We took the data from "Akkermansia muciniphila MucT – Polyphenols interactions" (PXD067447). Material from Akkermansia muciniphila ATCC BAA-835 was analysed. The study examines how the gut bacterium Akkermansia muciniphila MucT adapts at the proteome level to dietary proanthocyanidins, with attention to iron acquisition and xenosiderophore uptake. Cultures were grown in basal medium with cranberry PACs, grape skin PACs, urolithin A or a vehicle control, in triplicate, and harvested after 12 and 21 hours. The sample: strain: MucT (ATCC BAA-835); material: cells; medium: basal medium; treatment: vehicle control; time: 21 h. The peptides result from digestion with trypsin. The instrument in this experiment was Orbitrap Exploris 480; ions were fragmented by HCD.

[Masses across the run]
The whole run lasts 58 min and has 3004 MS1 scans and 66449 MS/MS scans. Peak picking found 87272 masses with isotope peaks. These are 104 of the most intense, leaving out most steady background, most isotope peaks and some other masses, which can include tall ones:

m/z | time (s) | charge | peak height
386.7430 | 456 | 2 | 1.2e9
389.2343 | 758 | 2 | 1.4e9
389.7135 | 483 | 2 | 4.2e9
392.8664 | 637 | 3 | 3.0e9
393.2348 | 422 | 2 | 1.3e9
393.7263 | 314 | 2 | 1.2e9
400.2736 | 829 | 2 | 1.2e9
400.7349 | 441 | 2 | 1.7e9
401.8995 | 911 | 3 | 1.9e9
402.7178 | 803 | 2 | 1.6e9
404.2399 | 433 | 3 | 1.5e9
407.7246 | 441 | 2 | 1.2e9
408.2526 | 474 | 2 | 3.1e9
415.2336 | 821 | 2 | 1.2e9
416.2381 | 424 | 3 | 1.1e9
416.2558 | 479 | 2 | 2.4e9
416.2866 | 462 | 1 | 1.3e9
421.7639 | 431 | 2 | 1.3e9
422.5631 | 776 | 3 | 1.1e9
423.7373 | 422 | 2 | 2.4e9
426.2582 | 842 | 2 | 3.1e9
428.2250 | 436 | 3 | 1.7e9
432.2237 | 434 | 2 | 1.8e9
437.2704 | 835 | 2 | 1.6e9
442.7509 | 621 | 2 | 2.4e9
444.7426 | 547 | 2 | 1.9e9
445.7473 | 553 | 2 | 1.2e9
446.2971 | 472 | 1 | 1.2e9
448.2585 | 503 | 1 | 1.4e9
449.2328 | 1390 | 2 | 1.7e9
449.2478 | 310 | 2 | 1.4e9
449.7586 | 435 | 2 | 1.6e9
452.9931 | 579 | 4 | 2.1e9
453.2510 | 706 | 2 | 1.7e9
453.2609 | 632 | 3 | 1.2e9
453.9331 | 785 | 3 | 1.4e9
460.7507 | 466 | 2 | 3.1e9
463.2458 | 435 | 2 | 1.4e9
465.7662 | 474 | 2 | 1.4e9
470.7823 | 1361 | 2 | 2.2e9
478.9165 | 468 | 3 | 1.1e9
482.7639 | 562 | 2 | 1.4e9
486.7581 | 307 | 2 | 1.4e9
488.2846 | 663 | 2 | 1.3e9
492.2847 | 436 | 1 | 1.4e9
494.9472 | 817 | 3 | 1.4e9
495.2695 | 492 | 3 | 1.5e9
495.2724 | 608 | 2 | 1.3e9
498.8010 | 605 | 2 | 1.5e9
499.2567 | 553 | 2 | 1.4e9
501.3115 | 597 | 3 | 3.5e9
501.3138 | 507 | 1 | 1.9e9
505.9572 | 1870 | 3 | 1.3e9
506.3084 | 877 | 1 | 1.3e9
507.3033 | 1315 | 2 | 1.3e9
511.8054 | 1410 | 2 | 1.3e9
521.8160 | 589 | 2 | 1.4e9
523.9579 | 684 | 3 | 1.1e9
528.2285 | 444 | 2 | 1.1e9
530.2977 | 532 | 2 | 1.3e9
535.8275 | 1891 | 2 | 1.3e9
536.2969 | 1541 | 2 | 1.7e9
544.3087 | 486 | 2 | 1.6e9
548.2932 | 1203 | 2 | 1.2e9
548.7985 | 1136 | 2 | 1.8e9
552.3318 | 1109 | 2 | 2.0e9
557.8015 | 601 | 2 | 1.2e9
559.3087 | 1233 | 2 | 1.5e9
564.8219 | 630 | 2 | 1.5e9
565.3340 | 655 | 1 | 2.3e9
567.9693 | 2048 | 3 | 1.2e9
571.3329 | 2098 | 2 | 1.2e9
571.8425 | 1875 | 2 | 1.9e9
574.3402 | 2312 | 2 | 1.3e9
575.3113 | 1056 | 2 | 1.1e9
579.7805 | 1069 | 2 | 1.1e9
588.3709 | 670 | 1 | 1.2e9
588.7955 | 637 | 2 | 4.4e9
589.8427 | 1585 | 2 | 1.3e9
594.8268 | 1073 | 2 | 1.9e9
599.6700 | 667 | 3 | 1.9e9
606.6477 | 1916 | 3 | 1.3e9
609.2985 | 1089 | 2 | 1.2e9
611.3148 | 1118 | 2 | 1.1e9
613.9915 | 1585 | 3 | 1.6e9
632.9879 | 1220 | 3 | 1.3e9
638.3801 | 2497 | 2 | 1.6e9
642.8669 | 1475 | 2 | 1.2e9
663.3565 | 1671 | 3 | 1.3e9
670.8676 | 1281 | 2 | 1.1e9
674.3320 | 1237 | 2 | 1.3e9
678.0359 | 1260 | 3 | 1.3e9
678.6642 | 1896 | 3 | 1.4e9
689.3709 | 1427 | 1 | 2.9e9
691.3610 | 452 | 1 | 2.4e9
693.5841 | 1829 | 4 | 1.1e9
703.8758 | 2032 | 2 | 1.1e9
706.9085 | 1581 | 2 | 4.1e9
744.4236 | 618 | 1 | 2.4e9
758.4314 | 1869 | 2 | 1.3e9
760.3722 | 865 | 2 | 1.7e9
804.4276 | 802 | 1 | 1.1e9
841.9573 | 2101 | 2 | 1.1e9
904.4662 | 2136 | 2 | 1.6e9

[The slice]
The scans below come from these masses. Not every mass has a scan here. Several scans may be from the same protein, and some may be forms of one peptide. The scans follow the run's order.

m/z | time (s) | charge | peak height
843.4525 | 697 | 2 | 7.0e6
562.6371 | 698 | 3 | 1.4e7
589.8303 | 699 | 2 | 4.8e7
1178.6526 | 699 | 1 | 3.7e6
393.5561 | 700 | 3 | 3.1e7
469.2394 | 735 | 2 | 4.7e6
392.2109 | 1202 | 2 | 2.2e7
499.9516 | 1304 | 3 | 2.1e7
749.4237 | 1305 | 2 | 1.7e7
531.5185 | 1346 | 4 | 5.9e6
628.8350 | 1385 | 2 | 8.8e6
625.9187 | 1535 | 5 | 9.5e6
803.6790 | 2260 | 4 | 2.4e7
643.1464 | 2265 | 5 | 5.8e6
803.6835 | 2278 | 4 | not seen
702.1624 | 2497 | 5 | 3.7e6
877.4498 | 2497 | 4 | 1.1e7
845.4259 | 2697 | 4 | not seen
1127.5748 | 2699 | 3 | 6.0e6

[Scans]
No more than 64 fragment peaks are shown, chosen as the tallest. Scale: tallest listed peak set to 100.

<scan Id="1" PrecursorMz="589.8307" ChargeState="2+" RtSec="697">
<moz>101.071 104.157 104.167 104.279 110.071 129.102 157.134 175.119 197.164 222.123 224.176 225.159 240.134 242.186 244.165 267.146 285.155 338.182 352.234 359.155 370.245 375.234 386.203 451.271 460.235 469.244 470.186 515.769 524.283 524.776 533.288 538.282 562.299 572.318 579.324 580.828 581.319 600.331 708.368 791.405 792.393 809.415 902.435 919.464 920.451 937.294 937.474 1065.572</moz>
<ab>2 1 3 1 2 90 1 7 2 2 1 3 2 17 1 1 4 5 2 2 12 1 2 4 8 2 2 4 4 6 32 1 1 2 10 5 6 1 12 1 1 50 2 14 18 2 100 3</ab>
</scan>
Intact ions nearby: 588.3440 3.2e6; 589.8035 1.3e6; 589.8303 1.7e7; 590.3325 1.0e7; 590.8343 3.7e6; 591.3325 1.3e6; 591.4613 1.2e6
Suggested sequence: LKQTEQLYR
Conf.: almost certain, 99%
Annotation: y1 = 175.119; y2 = 338.182; y4 = 579.324; y5 = 708.368; y6 = 809.415; y7 = 937.474; y7++ = 469.244; y8 = 1065.572; y8++ = 533.288; b2 = 242.186; b3 = 370.245; b5 = 600.331; y4-NH3 = 562.299; y6-H2O = 791.405; y6-NH3 = 792.393; y7-H2O = 919.464; y7-NH3 = 920.451; y7-H2O++ = 460.235; y8-H2O++ = 524.283; y8-NH3++ = 524.776; b2-H2O = 224.176; b2-NH3 = 225.159; b3-H2O = 352.234; precursor-H2O++ = 580.828; precursor-NH3++ = 581.319; internal-QTE = 359.155; imm Q = 101.071

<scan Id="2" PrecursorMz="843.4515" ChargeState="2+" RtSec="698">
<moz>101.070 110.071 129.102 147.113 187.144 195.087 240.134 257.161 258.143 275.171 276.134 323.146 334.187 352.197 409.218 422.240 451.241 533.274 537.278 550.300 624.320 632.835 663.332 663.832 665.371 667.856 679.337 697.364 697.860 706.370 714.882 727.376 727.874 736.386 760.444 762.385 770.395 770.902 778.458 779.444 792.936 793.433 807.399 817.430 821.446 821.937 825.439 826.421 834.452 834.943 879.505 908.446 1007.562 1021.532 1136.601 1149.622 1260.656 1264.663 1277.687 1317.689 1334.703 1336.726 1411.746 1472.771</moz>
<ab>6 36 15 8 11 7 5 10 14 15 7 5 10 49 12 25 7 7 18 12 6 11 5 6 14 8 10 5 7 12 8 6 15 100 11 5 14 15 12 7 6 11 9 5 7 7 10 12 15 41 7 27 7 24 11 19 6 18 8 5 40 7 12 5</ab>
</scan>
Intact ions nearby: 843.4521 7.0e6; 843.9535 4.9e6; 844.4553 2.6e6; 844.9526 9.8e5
Suggested sequence: TLHGQKLTQEQFQK
Conf.: almost certain, 99%
Annotation: y1 = 147.113; y2 = 275.171; y3 = 422.240; y4 = 550.300; y5 = 679.337; y6 = 807.399; y7 = 908.446; y8 = 1021.532; y9 = 1149.622; y10 = 1277.687; y11 = 1334.703; y11++ = 667.856; y12++ = 736.386; b3 = 352.197; b4 = 409.218; b5 = 537.278; b6 = 665.371; b7 = 778.458; b8 = 879.505; b9 = 1007.562; b10 = 1136.601; b11 = 1264.663; b11++ = 632.835; b12++ = 706.370; b13++ = 770.395; y1-H2O = 129.102; y2-H2O = 257.161; y2-NH3 = 258.143; y4-NH3 = 533.274; y10-NH3 = 1260.656; y11-NH3 = 1317.689; y12-H2O++ = 727.376; y12-NH3++ = 727.874; b3-H2O = 334.187; b7-H2O = 760.444; b11-NH3++ = 624.320; b12-H2O++ = 697.364; b12-NH3++ = 697.860; a2 = 187.144; precursor-H2O++ = 834.452; precursor-NH3++ = 834.943; internal-HG = 195.087; internal-QF = 276.134; internal-HGQ = 323.146; internal-HGQK = 451.241; imm Q = 101.070; imm H = 110.071; b13++ M+1 = 770.902

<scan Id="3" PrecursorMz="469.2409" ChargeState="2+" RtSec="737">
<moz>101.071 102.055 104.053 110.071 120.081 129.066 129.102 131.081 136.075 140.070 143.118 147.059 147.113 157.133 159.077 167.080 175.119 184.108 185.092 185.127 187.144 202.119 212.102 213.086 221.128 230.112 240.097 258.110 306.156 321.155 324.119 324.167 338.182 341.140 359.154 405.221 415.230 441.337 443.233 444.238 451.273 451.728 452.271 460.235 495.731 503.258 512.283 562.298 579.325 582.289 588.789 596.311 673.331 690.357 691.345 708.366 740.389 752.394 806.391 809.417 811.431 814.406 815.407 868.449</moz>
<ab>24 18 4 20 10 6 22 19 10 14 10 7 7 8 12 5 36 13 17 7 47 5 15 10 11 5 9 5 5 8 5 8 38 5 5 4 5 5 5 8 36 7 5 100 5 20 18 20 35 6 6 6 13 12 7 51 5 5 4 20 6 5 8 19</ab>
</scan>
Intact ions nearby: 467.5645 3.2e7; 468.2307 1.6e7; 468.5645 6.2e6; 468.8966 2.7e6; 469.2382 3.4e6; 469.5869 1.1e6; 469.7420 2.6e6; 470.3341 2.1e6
Against scan 1, the neutral mass is about 241.18 Da lighter. Shared peaks include scan 1's y1, y2, y4, y5 and y6. Shifted by that mass: scan 1's b5 to 359.154 (b3 here).
Suggested sequence: QTEQLYR
Conf.: almost certain, 99%
Annotation: y1 = 175.119; y2 = 338.182; y3 = 451.273; y4 = 579.325; y5 = 708.366; y6 = 809.417; b2 = 230.112; b3 = 359.154; y2-NH3 = 321.155; y4-NH3 = 562.298; y5-H2O = 690.357; y5-NH3 = 691.345; b2-H2O = 212.102; b2-NH3 = 213.086; b3-H2O = 341.140; b5-H2O = 582.289; a1 = 101.071; a2 = 202.119; precursor-H2O++ = 460.235; internal-EQ-H2O = 240.097; internal-EQ = 258.110; imm E = 102.055; imm Y = 136.075
Probably co-isolated: TISVHGPTTPGPNK (3+, m/z 469.25): y1 = 147.113; y4 = 415.230; y5 = 512.283; y8 = 811.431; y9 = 868.449

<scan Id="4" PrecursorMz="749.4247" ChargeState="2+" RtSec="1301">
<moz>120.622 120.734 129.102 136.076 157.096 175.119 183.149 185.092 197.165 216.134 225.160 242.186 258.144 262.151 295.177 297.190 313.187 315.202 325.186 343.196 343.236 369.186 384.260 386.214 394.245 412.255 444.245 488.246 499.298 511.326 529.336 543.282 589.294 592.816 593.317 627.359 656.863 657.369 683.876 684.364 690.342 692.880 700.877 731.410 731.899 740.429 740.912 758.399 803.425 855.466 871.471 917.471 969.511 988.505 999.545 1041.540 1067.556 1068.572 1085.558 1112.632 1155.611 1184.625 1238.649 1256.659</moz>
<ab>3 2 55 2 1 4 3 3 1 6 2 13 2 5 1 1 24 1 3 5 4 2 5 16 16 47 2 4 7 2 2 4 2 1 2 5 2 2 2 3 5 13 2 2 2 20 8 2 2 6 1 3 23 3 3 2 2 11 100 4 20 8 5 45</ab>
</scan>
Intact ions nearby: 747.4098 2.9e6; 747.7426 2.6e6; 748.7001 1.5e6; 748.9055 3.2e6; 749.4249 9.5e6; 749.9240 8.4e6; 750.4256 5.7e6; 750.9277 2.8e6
Suggested sequence: LKTSVNDLQLPNR
Conf.: almost certain, 99%
Annotation: y1 = 175.119; y3 = 386.214; y4 = 499.298; y5 = 627.359; y7 = 855.466; y8 = 969.511; y9 = 1068.572; y10 = 1155.611; y11 = 1256.659; y12++ = 692.880; b2 = 242.186; b3 = 343.236; b5 = 529.336; b7 = 758.399; b9 = 999.545; b10 = 1112.632; y3-NH3 = 369.186; y11-H2O = 1238.649; y12-H2O++ = 683.876; y12-NH3++ = 684.364; b2-NH3 = 225.160; b4-H2O = 412.255; b5-H2O = 511.326; b6-H2O++ = 313.187; precursor-NH3++ = 740.912; internal-LPN = 325.186

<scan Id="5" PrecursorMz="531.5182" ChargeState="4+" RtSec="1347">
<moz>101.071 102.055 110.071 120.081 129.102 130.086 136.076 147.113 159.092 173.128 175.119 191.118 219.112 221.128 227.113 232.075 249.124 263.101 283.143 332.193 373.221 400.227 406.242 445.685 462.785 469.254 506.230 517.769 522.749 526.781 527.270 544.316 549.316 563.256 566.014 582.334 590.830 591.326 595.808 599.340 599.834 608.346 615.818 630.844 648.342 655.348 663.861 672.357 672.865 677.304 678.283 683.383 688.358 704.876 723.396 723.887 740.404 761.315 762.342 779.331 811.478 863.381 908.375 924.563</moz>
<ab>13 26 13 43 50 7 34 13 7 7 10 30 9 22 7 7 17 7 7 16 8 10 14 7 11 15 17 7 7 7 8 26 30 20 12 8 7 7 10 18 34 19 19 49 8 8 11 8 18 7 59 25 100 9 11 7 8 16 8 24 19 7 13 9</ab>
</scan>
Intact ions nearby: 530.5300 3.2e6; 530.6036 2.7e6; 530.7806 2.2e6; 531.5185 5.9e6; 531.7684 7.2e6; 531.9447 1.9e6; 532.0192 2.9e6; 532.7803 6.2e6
Suggested sequence: SRFDGDTEQYLKTLHGQK
Conf.: almost certain, 99%
Annotation: y1 = 147.113; y3 = 332.193; y4 = 469.254; y5 = 582.334; y6 = 683.383; y7 = 811.478; y7++ = 406.242; y8 = 924.563; y8++ = 462.785; y9++ = 544.316; y10++ = 608.346; y11++ = 672.865; y12++ = 723.396; b4 = 506.230; b5 = 563.256; b6 = 678.283; b7 = 779.331; b8 = 908.375; y1-H2O = 129.102; y1-NH3 = 130.086; y10-H2O++ = 599.340; y10-NH3++ = 599.834; y11-H2O++ = 663.861; b2-NH3 = 227.113; b7-H2O = 761.315; b8-H2O++ = 445.685; internal-FD = 263.101; imm Q = 101.071; imm E = 102.055; imm H = 110.071; imm F = 120.081; imm Y = 136.076

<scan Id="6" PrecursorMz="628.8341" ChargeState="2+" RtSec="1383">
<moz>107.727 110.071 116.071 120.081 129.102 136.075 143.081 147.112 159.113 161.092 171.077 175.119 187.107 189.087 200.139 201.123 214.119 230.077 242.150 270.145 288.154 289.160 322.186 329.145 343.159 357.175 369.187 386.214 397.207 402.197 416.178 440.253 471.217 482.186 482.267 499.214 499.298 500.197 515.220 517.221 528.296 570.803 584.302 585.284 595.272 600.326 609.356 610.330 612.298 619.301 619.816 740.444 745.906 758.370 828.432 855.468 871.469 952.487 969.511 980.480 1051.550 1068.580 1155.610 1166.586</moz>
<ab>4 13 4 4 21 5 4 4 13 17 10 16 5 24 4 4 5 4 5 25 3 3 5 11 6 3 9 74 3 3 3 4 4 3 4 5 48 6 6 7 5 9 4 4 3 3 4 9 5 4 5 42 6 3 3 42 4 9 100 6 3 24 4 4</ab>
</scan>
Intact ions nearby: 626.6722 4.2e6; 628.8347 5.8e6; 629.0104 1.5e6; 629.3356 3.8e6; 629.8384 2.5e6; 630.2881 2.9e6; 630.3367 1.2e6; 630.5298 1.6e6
Relative to scan 4, the neutral mass is about 241.18 Da lighter. Recurring here: scan 4's y1, y3, y4, y7, y8, y9 and y10. Shifted by that mass: scan 4's b5 to 288.154 (b3 here), b7 to 517.221 (b5 here), b9 to 758.370 (b7 here).
Suggested sequence: TSVNDLQLPNR
Conf.: almost certain, 99%
Annotation: y1 = 175.119; y2 = 289.160; y3 = 386.214; y4 = 499.298; y6 = 740.444; y7 = 855.468; y8 = 969.511; y9 = 1068.580; y10 = 1155.610; b2 = 189.087; b3 = 288.154; b4 = 402.197; b5 = 517.221; b7 = 758.370; y3-NH3 = 369.187; y4-NH3 = 482.267; y5-NH3 = 610.330; y8-NH3 = 952.487; y9-NH3 = 1051.550; b2-H2O = 171.077; b3-H2O = 270.145; b5-H2O = 499.214; b5-NH3 = 500.197; b6-H2O = 612.298; a2 = 161.092; internal-SV-CO = 159.113; internal-SV = 187.107; internal-VN = 214.119; internal-ND = 230.077; internal-LQ = 242.150; internal-VND = 329.145; internal-NDL = 343.159; internal-DLQ = 357.175; internal-SVND = 416.178; internal-NDLQ = 471.217

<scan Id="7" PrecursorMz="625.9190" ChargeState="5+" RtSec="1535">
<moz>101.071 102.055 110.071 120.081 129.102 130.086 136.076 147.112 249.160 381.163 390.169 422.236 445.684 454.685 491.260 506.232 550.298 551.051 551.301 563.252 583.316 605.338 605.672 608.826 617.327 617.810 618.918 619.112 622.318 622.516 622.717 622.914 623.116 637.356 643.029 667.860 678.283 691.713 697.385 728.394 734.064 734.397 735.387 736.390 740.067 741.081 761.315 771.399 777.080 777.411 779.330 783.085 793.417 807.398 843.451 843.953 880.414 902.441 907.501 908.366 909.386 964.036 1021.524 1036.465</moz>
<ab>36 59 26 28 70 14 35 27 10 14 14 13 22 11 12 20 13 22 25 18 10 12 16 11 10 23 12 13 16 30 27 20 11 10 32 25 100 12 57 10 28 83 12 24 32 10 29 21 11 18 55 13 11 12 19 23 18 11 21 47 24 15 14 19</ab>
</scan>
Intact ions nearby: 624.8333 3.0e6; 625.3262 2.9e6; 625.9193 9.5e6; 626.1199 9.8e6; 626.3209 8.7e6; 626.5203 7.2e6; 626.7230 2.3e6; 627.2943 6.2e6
Relative to scan 5, this peptide measures about 1002.51 Da heavier. The peaks in common include scan 5's b4, b5, b6, b7, b8 and y1. Shifted by that mass, divided by the ion's charge: that scan's y7++ to 907.501 (y15++ here), y8++ to 964.036 (y16++ here).
Suggested sequence: SRFDGDTEQYLKTLHGQKLTQEQFQK
Conf.: almost certain, 99%
Annotation: y1 = 147.112; y3 = 422.236; y4 = 550.298; y6 = 807.398; y8 = 1021.524; y11++ = 667.860; y12++ = 736.390; y12+++ = 491.260; y14++ = 843.451; y15++ = 907.501; y15+++ = 605.338; y16++ = 964.036; y16+++ = 643.029; y17+++ = 697.385; y18+++ = 740.067; y19+++ = 783.085; b4 = 506.232; b5 = 563.252; b6 = 678.283; b7 = 779.330; b7++ = 390.169; b8 = 908.366; b8++ = 454.685; y1-H2O = 129.102; y1-NH3 = 130.086; b7-H2O = 761.315; b7-H2O++ = 381.163; b8-H2O++ = 445.684; precursor-H2O^5 = 622.318; precursor-NH3^5 = 622.516; imm Q = 101.071; imm E = 102.055; imm H = 110.071; imm F = 120.081; imm Y = 136.076; y15+++ M+1 = 605.672; precursor-NH3^5 M+1 = 622.717; precursor-NH3^5 M+2 = 622.914; precursor-NH3^5 M+3 = 623.116; y14++ M+1 = 843.953

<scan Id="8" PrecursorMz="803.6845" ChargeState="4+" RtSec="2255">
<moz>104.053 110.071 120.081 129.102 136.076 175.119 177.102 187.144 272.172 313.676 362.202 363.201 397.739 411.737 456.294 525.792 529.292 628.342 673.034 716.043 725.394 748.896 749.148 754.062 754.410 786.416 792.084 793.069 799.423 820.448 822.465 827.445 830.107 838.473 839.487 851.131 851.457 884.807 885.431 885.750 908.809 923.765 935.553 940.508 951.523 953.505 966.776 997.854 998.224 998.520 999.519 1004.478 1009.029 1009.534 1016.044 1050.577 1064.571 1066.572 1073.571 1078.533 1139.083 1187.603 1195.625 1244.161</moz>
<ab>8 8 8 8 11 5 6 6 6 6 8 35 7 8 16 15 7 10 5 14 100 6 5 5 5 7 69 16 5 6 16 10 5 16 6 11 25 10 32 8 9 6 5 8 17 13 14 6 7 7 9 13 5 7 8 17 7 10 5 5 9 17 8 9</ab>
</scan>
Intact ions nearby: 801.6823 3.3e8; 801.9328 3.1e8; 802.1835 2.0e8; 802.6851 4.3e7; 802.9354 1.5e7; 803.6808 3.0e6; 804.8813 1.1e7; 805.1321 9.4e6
Suggested sequence: MLRQPPVLDMEGGIKLTHELDIPGDLAPR
Conf.: almost certain, 99%
Annotation: y1 = 175.119; y2 = 272.172; y4 = 456.294; y6 = 628.342; y7 = 725.394; y7++ = 363.201; y8 = 838.473; y9 = 953.505; y11 = 1195.625; y18++ = 951.523; y19++ = 1016.044; y21++ = 1139.083; b4 = 529.292; b5++ = 313.676; b6++ = 362.202; b7 = 822.465; b7++ = 411.737; b8 = 935.553; b9 = 1050.577; b9++ = 525.792; b17++ = 940.508; b18+++ = 673.034; b19++ = 1073.571; b19+++ = 716.043; b21+++ = 792.084; b22++ = 1244.161; precursor-NH3++++ = 799.423; imm M = 104.053; imm H = 110.071

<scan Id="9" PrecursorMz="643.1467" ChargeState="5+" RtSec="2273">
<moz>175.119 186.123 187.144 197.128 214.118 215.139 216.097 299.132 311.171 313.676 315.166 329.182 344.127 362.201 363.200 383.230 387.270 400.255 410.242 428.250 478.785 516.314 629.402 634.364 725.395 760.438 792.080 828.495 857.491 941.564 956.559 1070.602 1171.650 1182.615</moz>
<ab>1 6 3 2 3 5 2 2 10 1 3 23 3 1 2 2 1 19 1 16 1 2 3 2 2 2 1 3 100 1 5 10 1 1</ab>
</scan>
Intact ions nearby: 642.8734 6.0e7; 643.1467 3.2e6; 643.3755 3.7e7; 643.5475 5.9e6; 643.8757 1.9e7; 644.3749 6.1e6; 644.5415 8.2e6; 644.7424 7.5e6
The same neutral mass as scan 8, at another charge and at about the same time. Shared peaks include scan 8's b5++, b6++, b21+++, y1, y7 and y7++.
Suggested sequence: MLRQPPVLDMEGGIKLTHELDIPGDLAPR
Conf.: about even, 60%
Annotation: y1 = 175.119; y7 = 725.395; y7++ = 363.200; b5++ = 313.676; b6++ = 362.201; b21+++ = 792.080
Probably co-isolated: LTNVPMLEVLR (2+, m/z 642.87): b2 = 215.139; b3 = 329.182; y3 = 387.270; b4 = 428.250; y4 = 516.314; y5 = 629.402; y6 = 760.438; y7 = 857.491; y8 = 956.559; y9 = 1070.602; y10 = 1171.650

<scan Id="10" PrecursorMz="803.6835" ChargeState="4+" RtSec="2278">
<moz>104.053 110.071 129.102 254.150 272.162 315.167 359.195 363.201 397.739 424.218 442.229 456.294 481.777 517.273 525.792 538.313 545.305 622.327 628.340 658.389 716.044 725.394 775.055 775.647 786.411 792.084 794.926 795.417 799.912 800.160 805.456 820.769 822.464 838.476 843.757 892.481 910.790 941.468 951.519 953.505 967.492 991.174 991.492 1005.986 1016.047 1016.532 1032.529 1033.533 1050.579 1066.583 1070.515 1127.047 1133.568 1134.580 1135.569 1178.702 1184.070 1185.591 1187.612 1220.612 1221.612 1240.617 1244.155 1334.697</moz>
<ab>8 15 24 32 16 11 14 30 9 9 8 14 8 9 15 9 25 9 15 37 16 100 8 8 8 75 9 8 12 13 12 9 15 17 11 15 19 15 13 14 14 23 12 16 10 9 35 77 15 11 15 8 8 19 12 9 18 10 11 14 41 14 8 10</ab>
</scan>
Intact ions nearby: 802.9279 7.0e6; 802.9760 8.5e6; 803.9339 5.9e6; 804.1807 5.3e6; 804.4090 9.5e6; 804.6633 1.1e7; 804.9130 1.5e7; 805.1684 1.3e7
The same precursor as scan 8 and at about the same time. Shared peaks include scan 8's y4, y6, y7, y7++, y8, y9, y18++ and y19++.
Suggested sequence: MLRQPPVLDMEGGIKLTHELDIPGDLAPR
Conf.: highly likely, 90%
Annotation: y4 = 456.294; y6 = 628.340; y7 = 725.394; y7++ = 363.201; y8 = 838.476; y9 = 953.505; y10 = 1066.583; y18++ = 951.519; y19++ = 1016.047; b7 = 822.464; b9 = 1050.579; b9++ = 525.792; b19+++ = 716.044; b21++ = 1187.612; b21+++ = 792.084; b22++ = 1244.155; b9-NH3++ = 517.273; imm M = 104.053; imm H = 110.071

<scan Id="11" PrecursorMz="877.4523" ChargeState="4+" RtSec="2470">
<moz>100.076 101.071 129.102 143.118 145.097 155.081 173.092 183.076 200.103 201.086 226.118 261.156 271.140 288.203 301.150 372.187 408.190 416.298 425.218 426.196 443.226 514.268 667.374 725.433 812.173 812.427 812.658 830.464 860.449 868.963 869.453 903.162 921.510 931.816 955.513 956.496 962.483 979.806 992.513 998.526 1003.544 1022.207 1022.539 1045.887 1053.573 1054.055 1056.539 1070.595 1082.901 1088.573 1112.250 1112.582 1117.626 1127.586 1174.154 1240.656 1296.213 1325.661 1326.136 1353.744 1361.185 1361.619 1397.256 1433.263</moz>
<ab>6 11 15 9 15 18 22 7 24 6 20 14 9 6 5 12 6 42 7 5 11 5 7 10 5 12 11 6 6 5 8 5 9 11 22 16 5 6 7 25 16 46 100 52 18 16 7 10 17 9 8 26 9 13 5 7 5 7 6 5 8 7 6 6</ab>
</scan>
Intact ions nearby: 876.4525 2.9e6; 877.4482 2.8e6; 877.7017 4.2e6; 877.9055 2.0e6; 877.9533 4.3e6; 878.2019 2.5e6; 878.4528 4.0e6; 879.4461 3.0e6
Suggested sequence: ATAQAAEASDEDLKTYYNLIRDQLTPPDLRK
Conf.: highly likely, 90%
Annotation: y3 = 416.298; y6 = 725.433; y15++ = 921.510; y17++ = 1053.573; y18++ = 1117.626; y19++ = 1174.154; y21++ = 1296.213; y23++ = 1397.256; y23+++ = 931.816; y24+++ = 955.513; y25+++ = 998.526; y26+++ = 1022.207; y27+++ = 1045.887; y28+++ = 1088.573; y29+++ = 1112.250; b2 = 173.092; b4 = 372.187; b5 = 443.226; b6 = 514.268; y1-H2O = 129.102; b2-H2O = 155.081; b3-H2O = 226.118; b5-H2O = 425.218; b5-NH3 = 426.196; a2 = 145.097; internal-AE-H2O = 183.076; internal-AQ = 200.103; internal-AE = 201.086; internal-AQA = 271.140; internal-TAQ = 301.150; imm Q = 101.071; y26+++ M+1 = 1022.539; y29+++ M+1 = 1112.582

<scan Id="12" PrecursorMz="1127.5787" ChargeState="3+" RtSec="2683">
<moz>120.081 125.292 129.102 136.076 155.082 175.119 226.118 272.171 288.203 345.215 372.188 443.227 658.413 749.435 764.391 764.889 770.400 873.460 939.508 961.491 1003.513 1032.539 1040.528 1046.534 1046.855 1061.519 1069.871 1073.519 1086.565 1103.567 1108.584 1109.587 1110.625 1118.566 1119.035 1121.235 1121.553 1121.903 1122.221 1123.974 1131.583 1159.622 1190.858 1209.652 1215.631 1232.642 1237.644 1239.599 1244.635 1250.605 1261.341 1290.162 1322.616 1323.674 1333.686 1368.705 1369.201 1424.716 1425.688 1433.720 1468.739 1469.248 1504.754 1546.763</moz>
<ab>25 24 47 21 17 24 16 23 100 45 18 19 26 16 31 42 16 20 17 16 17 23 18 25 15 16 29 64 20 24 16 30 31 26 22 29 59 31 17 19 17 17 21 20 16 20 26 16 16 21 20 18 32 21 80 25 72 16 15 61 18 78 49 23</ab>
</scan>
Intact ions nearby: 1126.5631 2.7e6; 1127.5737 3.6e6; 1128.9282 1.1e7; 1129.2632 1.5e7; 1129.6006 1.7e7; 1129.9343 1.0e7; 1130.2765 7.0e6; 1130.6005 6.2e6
Suggested sequence: ATAQAAEASDEDLKTYYN[Deamidated]LIRDQLTPPDLR with an M+1 precursor
Conf.: more likely than not, 70%
Could also be: ATAQAAEASDEDLKTYYNLIRDQ[Deamidated]LTPPDLR with an M+1 precursor (less likely, 20%)
Annotation under the best match: y1 = 175.119; y2 = 288.203; y8 = 939.508; y18++ = 1110.625; y20++ = 1232.642; y21++ = 1290.162; y22++ = 1333.686; y23++ = 1369.201; y24++ = 1433.720; y25++ = 1469.248; y26++ = 1504.754; y28+++ = 1069.871; b4 = 372.188; b5 = 443.227; b28++ = 1546.763; y19-NH3++ = 1159.622; y24-H2O++ = 1424.716; b2-H2O = 155.082; b3-H2O = 226.118; precursor-H2O+++ = 1121.235; precursor-NH3+++ = 1121.553; imm Y = 136.076

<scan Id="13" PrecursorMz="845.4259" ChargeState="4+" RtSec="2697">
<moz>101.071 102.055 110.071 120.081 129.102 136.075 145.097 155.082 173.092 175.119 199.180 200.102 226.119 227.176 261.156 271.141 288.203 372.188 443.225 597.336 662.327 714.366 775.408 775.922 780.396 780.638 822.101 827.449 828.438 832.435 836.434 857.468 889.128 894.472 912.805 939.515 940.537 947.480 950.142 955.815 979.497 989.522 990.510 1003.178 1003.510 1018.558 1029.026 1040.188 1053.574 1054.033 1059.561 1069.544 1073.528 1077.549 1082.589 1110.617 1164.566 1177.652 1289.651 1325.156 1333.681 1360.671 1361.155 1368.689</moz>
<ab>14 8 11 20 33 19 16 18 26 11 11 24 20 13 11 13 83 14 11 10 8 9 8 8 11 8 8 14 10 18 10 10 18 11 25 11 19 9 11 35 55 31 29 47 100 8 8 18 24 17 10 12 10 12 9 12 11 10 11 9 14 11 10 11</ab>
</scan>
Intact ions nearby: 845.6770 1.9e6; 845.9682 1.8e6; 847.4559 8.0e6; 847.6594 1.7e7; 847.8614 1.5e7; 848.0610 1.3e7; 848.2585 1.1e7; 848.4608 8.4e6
Relative to scan 11, this peptide measures about 128.11 Da lighter. The peaks in common include scan 11's b2, b4 and b5. Moved by the same mass, divided by the ion's charge: scan 11's y6 to 597.336 (y5 here), y15++ to 857.468 (y14++ here), y17++ to 989.522 (y16++ here), y18++ to 1053.574 (y17++ here), y23+++ to 889.128 (y22+++ here).
Suggested sequence: ATAQAAEASDEDLKTYYNLIRDQLTPPDLR
Conf.: almost certain, 99%
Annotation: y1 = 175.119; y2 = 288.203; y5 = 597.336; y8 = 939.515; y13++ = 775.922; y14++ = 857.468; y16++ = 989.522; y17++ = 1053.574; y21++ = 1289.651; y22+++ = 889.128; y23++ = 1368.689; y23+++ = 912.805; y24+++ = 955.815; y25+++ = 979.497; y26+++ = 1003.178; y28+++ = 1069.544; b2 = 173.092; b4 = 372.188; b5 = 443.225; b2-H2O = 155.082; b3-H2O = 226.119; a2 = 145.097; internal-LI-CO = 199.180; internal-AQ = 200.102; internal-LI = 227.176; internal-AQA = 271.141; imm Q = 101.071; imm E = 102.055; imm Y = 136.075; y26+++ M+1 = 1003.510

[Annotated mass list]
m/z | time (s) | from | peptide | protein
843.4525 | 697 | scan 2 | TLHGQKLTQEQFQK | PpiC-type peptidyl-prolyl cis-trans isomerase (B2ULW7)
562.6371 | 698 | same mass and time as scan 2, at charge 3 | TLHGQKLTQEQFQK | PpiC-type peptidyl-prolyl cis-trans isomerase (B2ULW7)
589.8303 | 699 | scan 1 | LKQTEQLYR | PpiC-type peptidyl-prolyl cis-trans isomerase (B2ULW7)
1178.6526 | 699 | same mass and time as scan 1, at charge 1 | LKQTEQLYR | PpiC-type peptidyl-prolyl cis-trans isomerase (B2ULW7)
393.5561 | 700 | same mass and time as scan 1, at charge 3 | LKQTEQLYR | PpiC-type peptidyl-prolyl cis-trans isomerase (B2ULW7)
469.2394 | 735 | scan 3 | QTEQLYR | PpiC-type peptidyl-prolyl cis-trans isomerase (B2ULW7)
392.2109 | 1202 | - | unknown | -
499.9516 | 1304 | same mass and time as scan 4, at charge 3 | LKTSVNDLQLPNR | PpiC-type peptidyl-prolyl cis-trans isomerase (B2ULW7)
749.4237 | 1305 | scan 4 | LKTSVNDLQLPNR | PpiC-type peptidyl-prolyl cis-trans isomerase (B2ULW7)
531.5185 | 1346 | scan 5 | SRFDGDTEQYLKTLHGQK | PpiC-type peptidyl-prolyl cis-trans isomerase (B2ULW7)
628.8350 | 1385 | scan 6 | TSVNDLQLPNR | PpiC-type peptidyl-prolyl cis-trans isomerase (B2ULW7)
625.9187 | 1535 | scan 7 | SRFDGDTEQYLKTLHGQKLTQEQFQK | PpiC-type peptidyl-prolyl cis-trans isomerase (B2ULW7)
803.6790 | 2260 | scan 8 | MLRQPPVLDMEGGIKLTHELDIPGDLAPR | PpiC-type peptidyl-prolyl cis-trans isomerase (B2ULW7)
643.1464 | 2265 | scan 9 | MLRQPPVLDMEGGIKLTHELDIPGDLAPR (uncertain) | PpiC-type peptidyl-prolyl cis-trans isomerase (B2ULW7), if the peptide is right
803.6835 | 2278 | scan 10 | MLRQPPVLDMEGGIKLTHELDIPGDLAPR | PpiC-type peptidyl-prolyl cis-trans isomerase (B2ULW7)
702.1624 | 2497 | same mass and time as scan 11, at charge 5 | ATAQAAEASDEDLKTYYNLIRDQLTPPDLRK | PpiC-type peptidyl-prolyl cis-trans isomerase (B2ULW7)
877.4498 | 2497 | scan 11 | ATAQAAEASDEDLKTYYNLIRDQLTPPDLRK | PpiC-type peptidyl-prolyl cis-trans isomerase (B2ULW7)
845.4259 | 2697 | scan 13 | ATAQAAEASDEDLKTYYNLIRDQLTPPDLR | PpiC-type peptidyl-prolyl cis-trans isomerase (B2ULW7)
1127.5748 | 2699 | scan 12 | ATAQAAEASDEDLKTYYN[Deamidated]LIRDQLTPPDLR with an M+1 precursor (uncertain) | PpiC-type peptidyl-prolyl cis-trans isomerase (B2ULW7)

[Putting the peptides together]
- Scans 1, 2, 3, 4, 5, 6, 7, 8, 10, 11, 12 and 13: 10 peptides of PpiC-type peptidyl-prolyl cis-trans isomerase (Amuc_0167, B2ULW7). These scans cover residues 76-104, 117-129, 142-167 and 173-212 of its 357 residues. Scan 9 may belong here too.